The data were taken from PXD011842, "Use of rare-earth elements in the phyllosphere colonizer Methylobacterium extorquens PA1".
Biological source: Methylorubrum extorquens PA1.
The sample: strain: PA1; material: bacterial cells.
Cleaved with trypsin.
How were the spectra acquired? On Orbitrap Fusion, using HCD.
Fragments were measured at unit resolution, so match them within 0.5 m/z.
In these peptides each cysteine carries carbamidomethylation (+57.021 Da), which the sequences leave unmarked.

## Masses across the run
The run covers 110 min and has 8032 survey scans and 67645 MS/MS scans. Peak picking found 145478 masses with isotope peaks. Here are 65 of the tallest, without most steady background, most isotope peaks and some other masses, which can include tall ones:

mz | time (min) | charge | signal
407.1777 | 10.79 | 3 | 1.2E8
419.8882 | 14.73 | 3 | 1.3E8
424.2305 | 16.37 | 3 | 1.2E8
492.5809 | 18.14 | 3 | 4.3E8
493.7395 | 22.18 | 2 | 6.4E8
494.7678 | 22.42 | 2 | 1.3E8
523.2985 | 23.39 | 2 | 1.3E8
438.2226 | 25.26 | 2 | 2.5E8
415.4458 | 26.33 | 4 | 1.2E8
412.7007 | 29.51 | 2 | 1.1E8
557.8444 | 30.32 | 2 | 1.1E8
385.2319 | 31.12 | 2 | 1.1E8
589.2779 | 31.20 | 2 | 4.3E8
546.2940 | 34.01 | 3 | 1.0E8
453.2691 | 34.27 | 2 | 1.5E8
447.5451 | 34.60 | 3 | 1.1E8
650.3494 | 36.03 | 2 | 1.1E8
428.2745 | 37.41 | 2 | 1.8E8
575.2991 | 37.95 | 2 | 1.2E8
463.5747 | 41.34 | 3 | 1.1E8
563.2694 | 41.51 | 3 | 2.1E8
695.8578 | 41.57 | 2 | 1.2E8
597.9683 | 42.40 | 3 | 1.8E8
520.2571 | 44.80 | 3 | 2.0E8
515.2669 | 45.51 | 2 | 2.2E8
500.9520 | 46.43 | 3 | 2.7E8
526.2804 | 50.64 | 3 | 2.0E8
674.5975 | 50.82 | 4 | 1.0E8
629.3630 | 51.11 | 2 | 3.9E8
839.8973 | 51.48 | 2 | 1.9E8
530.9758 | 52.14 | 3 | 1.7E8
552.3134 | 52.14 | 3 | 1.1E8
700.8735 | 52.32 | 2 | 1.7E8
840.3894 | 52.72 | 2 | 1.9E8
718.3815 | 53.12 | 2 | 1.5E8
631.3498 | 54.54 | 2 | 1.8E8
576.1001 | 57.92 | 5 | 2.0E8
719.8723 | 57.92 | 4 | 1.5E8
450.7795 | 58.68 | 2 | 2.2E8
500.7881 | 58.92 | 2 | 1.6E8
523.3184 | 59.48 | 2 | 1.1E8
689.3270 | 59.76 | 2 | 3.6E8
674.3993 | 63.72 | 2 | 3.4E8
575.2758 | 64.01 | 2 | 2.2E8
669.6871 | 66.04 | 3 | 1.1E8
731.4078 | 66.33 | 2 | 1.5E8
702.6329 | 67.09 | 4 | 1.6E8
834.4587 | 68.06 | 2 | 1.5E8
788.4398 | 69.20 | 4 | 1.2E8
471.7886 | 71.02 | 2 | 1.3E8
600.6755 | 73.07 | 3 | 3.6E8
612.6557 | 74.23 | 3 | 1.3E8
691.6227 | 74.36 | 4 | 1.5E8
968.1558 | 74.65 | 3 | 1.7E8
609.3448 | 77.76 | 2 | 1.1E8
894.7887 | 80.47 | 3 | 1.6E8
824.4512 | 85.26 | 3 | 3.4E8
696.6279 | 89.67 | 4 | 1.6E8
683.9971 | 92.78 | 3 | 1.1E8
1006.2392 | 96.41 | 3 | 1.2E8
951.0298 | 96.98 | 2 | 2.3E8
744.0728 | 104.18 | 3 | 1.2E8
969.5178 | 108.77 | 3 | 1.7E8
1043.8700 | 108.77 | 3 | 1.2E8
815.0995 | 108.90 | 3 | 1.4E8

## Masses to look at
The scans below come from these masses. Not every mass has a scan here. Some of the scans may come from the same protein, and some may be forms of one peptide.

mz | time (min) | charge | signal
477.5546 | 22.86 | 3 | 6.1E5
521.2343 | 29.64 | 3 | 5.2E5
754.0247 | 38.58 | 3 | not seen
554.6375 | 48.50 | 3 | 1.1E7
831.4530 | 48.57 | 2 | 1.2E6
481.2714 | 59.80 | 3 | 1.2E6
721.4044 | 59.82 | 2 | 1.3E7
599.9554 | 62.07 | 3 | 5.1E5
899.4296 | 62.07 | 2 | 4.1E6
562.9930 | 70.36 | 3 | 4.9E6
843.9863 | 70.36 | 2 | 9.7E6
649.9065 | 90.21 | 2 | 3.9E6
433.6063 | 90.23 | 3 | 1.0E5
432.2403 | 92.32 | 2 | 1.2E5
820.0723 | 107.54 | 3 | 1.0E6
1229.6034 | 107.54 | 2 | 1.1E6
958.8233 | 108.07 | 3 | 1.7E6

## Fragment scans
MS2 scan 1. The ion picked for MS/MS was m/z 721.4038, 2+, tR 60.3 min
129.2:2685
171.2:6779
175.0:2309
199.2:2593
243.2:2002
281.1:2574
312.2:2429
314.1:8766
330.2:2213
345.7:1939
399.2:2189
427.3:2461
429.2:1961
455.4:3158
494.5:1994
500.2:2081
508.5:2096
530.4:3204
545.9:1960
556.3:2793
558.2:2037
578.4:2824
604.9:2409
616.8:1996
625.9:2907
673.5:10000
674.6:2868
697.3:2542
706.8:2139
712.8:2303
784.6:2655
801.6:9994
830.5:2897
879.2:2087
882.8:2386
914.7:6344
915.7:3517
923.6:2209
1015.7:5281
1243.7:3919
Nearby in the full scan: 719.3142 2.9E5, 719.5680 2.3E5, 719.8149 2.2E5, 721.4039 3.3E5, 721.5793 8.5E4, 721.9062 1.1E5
Match: VVDLTLQGQALER (99%)
Identified fragments: 673.5: y6 | 801.6: y7 | 314.1: b3 | 171.2: a2 | 914.7: y8 | 1015.7: y9 | 1243.7: y11 | 915.7: y8 iso1 | 674.6: y6 iso1 | 199.2: b2 | 427.3: b4 | 712.8: precursor-H2O^2 | 399.2: a4 or y3-H2O | 508.5: y9^2

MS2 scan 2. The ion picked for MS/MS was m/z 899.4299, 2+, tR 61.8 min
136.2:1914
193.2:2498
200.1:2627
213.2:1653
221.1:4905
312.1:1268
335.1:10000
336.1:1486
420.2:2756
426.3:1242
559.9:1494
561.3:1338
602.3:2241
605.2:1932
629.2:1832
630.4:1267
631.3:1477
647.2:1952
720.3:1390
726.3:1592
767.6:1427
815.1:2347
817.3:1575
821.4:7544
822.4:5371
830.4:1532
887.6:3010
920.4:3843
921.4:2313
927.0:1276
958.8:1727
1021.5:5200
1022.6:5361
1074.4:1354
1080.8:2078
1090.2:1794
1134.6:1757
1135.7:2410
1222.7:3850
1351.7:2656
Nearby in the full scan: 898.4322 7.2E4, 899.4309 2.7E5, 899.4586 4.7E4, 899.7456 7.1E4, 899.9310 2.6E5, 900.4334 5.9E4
Match: GYNIESLTVSETEEAR (90%)
Identified fragments: 335.1: b3 | 821.4: y7 | 1021.5: y9 | 221.1: b2 | 920.4: y8 | 420.2: a4 | 193.2: a2 | 921.4: y8 iso1 | 602.3: y11-H2O^2 | 647.2: b6-NH3 | 605.2: y5 | 136.2: Imm-Y | 1134.6: y10

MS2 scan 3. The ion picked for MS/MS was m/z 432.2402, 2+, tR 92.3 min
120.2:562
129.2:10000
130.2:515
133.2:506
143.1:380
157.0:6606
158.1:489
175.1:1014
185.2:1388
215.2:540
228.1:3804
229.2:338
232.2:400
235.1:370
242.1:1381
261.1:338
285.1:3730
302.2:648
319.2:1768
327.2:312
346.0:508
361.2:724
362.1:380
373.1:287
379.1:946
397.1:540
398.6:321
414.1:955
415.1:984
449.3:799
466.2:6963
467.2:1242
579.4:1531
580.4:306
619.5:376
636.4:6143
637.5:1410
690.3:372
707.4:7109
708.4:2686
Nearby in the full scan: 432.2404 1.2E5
Match: [+43.0058]-IAGLFSGR (90%)
Identified fragments: 129.2: a1 | 707.4: y7 | 466.2: y4 | 157.0: b1 | 636.4: y6 | 228.1: b2 | 285.1: b3 | 708.4: y7 iso1 | 319.2: y3 | 579.4: y5 | 637.5: y6 iso1 | 467.2: y4 iso1 | 175.1: y1 | 449.3: y4-NH3 | 302.2: y3-NH3 | 120.2: Imm-F | 232.2: y2 | 690.3: y7-NH3 | 580.4: y5 iso1

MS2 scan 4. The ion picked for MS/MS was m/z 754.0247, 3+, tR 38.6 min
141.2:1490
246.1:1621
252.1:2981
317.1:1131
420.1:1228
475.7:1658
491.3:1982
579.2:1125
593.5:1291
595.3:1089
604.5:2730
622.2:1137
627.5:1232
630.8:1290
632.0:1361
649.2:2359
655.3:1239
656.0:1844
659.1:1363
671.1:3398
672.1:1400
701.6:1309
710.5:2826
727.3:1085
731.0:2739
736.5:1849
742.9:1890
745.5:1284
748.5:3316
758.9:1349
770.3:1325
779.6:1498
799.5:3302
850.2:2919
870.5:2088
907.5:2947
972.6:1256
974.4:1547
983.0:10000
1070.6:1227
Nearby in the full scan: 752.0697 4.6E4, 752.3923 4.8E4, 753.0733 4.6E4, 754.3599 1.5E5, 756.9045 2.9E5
Match: MNAMNTHYPEPTRIESVNR (99%)
Identified fragments: 748.5: precursor-H2O^3 | 799.5: y13^2 | 850.2: y14^2 | 710.5: y18^3 | 731.0: y12^2 | 604.5: y5 | 246.1: b2 | 974.4: y8 | 972.6: y16^2 | 317.1: b3 | 595.3: b10^2

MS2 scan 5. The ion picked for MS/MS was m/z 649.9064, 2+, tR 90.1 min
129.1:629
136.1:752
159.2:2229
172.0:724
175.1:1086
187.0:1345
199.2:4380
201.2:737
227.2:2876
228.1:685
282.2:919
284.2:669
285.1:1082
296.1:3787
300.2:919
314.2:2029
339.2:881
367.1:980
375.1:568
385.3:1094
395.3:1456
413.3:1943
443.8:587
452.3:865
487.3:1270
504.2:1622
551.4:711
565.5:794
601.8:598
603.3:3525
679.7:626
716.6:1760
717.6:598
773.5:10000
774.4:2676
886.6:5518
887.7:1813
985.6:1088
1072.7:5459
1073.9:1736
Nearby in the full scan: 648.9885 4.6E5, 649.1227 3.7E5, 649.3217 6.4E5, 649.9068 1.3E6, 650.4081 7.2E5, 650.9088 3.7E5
Match: LLSVIGLVEISR (99%)
Identified fragments: 773.5: y7 | 886.6: y8 | 1072.7: y10 | 199.2: a2 | 296.1: b3-H2O | 603.3: y5 | 227.2: b2 | 774.4: y7 iso1 | 314.2: b3 | 413.3: b4 | 887.7: y8 iso1 | 716.6: y6 | 1073.9: y10 iso1 | 504.2: y4 | 395.3: b4-H2O | 487.3: y4-NH3 | 385.3: a4 | 985.6: y9 | 175.1: y1 | 565.5: b6-H2O | 717.6: y6 iso1 | 443.8: y8^2 | 375.1: y3

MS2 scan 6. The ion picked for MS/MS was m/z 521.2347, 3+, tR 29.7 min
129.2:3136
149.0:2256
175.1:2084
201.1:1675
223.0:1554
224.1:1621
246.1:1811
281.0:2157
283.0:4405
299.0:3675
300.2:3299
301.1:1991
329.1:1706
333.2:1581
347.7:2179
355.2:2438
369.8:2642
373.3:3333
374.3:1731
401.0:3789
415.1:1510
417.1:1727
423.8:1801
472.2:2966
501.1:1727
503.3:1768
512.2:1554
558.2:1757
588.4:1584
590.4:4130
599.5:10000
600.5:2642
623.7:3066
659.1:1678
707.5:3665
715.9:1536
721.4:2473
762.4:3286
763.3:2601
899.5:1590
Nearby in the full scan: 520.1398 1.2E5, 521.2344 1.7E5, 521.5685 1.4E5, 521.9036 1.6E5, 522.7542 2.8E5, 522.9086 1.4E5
Relative to scan 4, this peptide measures about 698.37 Da lighter. The peaks in common include scan 4's b2. Moved by the same mass, divided by the ion's charge: scan 4's y14^2 to 501.1 (y8^2 here), y16^2 to 623.7 (y10^2 here).
Match: MNAMNTHYPEPTR (99%)
Identified fragments: 599.5: y5 | 401.0: b7^2 | 373.3: y3 | 762.4: y6 | 623.7: y10^2 | 600.5: y5 iso1 | 355.2: y3-H2O | 175.1: y1 | 246.1: b2 | 558.2: y9^2 | 501.1: y8^2 | 659.1: y11^2 | 899.5: y7 | 715.9: y12^2

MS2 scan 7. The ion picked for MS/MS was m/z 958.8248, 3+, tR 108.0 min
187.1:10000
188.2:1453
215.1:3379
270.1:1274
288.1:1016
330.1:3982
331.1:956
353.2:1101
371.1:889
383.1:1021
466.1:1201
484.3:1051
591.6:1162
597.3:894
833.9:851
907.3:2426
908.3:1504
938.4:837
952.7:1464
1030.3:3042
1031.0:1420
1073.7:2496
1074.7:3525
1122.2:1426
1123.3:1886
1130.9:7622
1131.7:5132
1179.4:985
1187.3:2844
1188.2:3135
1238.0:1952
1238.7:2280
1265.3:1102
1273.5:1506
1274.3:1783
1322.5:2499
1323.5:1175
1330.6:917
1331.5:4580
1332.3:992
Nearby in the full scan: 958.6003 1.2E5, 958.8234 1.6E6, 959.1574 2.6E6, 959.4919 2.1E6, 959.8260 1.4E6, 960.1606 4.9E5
Match: TLDATLNSFVFELTGSTEEIDRFIR (99%)
Identified fragments: 187.1: a2 | 1130.9: y19^2 | 330.1: b3 | 215.1: b2 | 1030.3: y17^2 | 1187.3: y20^2 | 1322.5: y11 | 1073.7: y18^2 | 907.3: y15^2 | 1238.0: y21^2 | 1273.5: y22^2 | 270.1: y2-H2O | 1323.5: y11 iso1 | 484.3: b5-H2O | 383.1: b4-H2O | 288.1: y2 | 1330.6: y23^2 | 597.3: b6-H2O | 833.9: y14^2

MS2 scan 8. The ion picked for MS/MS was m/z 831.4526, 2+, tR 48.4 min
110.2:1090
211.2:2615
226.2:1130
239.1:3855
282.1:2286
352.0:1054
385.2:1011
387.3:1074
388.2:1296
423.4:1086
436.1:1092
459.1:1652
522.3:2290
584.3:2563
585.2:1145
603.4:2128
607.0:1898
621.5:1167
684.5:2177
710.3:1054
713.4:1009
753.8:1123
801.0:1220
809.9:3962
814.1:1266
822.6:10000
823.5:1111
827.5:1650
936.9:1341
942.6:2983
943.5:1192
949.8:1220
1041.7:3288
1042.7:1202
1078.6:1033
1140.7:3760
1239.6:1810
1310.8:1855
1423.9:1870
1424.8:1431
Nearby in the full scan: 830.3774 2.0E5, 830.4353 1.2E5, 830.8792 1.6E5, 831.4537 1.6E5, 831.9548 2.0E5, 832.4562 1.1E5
Match: HTLAVVVDNEPGALAR (99%)
Identified fragments: 822.6: precursor-H2O^2 | 239.1: b2 | 1140.7: y11 | 1041.7: y10 | 942.6: y9 | 211.2: a2 | 584.3: y6 | 522.3: b5 | 603.4: b6-H2O | 1423.9: y14 | 1310.8: y13 | 1239.6: y12 | 827.5: y8 | 1424.8: y14 iso1 | 949.8: b9 | 1042.7: y10 iso1 | 943.5: y9 iso1 | 621.5: b6 | 585.2: y6 iso1 | 423.4: b4 | 1078.6: b10 | 713.4: y7

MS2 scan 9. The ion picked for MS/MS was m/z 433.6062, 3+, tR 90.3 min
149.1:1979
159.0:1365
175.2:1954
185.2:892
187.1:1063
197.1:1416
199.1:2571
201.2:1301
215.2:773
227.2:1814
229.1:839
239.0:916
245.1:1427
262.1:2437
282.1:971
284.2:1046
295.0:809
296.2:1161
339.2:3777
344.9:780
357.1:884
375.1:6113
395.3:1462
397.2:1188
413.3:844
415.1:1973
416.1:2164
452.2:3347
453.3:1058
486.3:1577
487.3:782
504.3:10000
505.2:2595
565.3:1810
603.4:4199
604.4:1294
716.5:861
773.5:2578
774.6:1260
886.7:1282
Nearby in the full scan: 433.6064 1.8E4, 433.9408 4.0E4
Same neutral mass as scan 5, in a different charge state and at about the same time. The peaks in common include scan 5's b4, y1, y3, y4, y5, y6, y7 and y8.
Match: LLSVIGLVEISR (99%)
Identified fragments: 504.3: y4 | 375.1: y3 | 603.4: y5 | 505.2: y4 iso1 | 773.5: y7 | 199.1: a2 | 262.1: y2 | 175.2: y1 | 227.2: b2 | 486.3: y4-H2O | 395.3: b4-H2O | 245.1: y2-NH3 | 604.4: y5 iso1 | 886.7: y8 | 774.6: y7 iso1 | 296.2: b3-H2O | 716.5: y6 | 413.3: b4

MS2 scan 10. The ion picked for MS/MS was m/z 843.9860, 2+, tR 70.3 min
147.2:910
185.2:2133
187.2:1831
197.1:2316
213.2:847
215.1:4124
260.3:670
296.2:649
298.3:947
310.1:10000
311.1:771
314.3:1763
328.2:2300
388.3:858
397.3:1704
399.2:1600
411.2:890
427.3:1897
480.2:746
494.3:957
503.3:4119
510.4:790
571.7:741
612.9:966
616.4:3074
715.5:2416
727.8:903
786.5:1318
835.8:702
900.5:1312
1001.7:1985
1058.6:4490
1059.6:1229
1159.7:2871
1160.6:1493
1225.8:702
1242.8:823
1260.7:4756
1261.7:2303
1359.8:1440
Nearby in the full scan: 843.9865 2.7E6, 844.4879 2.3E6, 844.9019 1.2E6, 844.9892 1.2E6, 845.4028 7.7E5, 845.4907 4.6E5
Match: ITIVTTGTNAVIDQIK (99%)
Identified fragments: 310.1: b3-H2O | 1260.7: y12 | 1058.6: y10 | 215.1: b2 | 503.3: y4 | 616.4: y5 | 1159.7: y11 | 715.5: y6 | 197.1: b2-H2O | 1261.7: y12 iso1 | 328.2: b3 | 1001.7: y9 | 427.3: b4 | 187.2: a2 | 399.2: a4 | 1160.6: y11 iso1 | 1359.8: y13 | 786.5: y7 | 900.5: y8 | 1059.6: y10 iso1 | 147.2: y1 | 388.3: y3 | 1242.8: y12-H2O | 510.4: b5-H2O | 835.8: precursor-NH3^2 | 260.3: y2

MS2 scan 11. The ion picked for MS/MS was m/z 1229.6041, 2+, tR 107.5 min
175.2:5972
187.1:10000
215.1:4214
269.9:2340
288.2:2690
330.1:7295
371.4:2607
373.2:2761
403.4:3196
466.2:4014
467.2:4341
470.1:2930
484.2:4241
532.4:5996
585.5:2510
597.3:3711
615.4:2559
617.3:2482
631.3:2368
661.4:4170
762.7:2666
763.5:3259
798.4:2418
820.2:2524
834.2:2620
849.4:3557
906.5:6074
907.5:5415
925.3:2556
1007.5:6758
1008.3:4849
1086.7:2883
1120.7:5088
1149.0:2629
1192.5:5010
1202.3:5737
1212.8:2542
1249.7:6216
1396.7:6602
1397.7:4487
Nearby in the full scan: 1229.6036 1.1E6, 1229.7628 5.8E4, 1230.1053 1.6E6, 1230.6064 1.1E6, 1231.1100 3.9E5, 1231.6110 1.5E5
Against scan 7, the neutral mass is about 416.26 Da lighter. Recurring here: that scan's b2 and b3. Moved by the same mass: that scan's y11 to 906.5 (y8 here).
Match: TLDATLNSFVFELTGSTEEIDR (99%)
Identified fragments: 187.1: a2 | 330.1: b3 | 1007.5: y9 | 1396.7: y12 | 1249.7: y11 | 906.5: y8 | 532.4: y4 | 175.2: y1 | 1120.7: y10 | 1008.3: y9 iso1 | 1397.7: y12 iso1 | 215.1: b2 | 661.4: y5 | 597.3: b6-H2O | 849.4: y7 | 403.4: y3 | 373.2: a4 | 615.4: b6 | 798.4: b8-H2O

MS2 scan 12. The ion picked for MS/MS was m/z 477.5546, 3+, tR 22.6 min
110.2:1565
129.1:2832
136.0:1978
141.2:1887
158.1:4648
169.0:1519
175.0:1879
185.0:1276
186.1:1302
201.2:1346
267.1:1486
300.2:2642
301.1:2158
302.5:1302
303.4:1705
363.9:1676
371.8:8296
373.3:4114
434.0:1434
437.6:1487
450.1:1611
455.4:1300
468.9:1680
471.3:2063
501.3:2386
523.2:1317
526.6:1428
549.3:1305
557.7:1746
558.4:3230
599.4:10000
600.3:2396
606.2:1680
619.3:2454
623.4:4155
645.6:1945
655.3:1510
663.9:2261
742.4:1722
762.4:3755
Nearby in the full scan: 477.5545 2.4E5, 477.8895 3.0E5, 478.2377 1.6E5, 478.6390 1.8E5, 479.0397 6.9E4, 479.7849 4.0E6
Relative to scan 6, the neutral mass is about 131.04 Da lighter. Recurring here: scan 6's y1, y3, y5, y6, y9^2 and y10^2.
Match: NAMNTHYPEPTR (99%)
Identified fragments: 599.4: y5 | 158.1: a2 | 623.4: y10^2 | 373.3: y3 | 762.4: y6 | 300.2: b3-NH3 or y5^2 | 600.3: y5 iso1 | 136.0: Imm-Y | 175.0: y1 | 557.7: y9^2 | 110.2: Imm-H | 169.0: b2-NH3 | 186.1: b2

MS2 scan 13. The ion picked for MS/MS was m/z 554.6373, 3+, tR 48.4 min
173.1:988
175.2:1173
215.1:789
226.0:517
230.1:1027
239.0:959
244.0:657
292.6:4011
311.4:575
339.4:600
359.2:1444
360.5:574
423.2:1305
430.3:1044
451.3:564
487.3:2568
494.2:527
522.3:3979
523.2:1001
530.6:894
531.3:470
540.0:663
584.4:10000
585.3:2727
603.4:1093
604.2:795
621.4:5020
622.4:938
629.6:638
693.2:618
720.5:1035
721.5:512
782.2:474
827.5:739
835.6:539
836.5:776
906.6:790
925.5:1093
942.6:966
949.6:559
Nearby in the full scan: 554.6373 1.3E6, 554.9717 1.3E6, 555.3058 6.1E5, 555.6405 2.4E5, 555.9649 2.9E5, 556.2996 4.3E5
The same neutral mass as scan 8, in a different charge state and at about the same time. Shared peaks include that scan's b2, b4, b5, b6, b9, y6, y8 and y9.
Match: HTLAVVVDNEPGALAR (99%)
Identified fragments: 584.4: y6 | 621.4: b6 | 292.6: y6^2 | 522.3: b5 | 585.3: y6 iso1 | 487.3: y5 | 359.2: y3 | 423.2: b4 | 175.2: y1 | 603.4: b6-H2O | 925.5: y9-NH3 | 430.3: y4 | 720.5: b7 | 523.2: b5 iso1 | 942.6: y9 | 239.0: b2 | 622.4: b6 iso1 | 827.5: y8 | 540.0: b10^2 | 311.4: b6^2 | 949.6: b9 | 835.6: b8 | 721.5: b7 iso1

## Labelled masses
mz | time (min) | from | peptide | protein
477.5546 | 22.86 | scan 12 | NAMNTHYPEPTR | ilvN
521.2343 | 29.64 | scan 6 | MNAMNTHYPEPTR | ilvN
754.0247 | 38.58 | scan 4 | MNAMNTHYPEPTRIESVNR | ilvN
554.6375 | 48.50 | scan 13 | HTLAVVVDNEPGALAR | ilvN
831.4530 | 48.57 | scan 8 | HTLAVVVDNEPGALAR | ilvN
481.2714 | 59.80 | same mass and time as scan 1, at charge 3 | VVDLTLQGQALER | ilvN
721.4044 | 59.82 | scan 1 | VVDLTLQGQALER | ilvN
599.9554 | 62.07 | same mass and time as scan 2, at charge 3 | GYNIESLTVSETEEAR | ilvN
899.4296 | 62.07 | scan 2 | GYNIESLTVSETEEAR | ilvN
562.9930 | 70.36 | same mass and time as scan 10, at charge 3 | ITIVTTGTNAVIDQIK | ilvN
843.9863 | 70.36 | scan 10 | ITIVTTGTNAVIDQIK | ilvN
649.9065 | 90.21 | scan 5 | LLSVIGLVEISR | ilvN
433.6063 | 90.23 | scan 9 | LLSVIGLVEISR | ilvN
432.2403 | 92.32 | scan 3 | [+43.0058]-IAGLFSGR | ilvN
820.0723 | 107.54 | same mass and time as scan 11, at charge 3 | TLDATLNSFVFELTGSTEEIDR | ilvN
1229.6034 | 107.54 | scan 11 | TLDATLNSFVFELTGSTEEIDR | ilvN
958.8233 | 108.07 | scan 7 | TLDATLNSFVFELTGSTEEIDRFIR | ilvN

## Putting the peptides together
- Scans 1, 2, 3, 4, 5, 6, 7, 8, 9, 10, 11, 12 and 13: 11 peptides of Acetolactate synthase small subunit (ilvN, A0A1S1P219, Methylorubrum extorquens). These scans cover residues 1-59, 64-79, 91-103 and 131-167 of its 180 residues.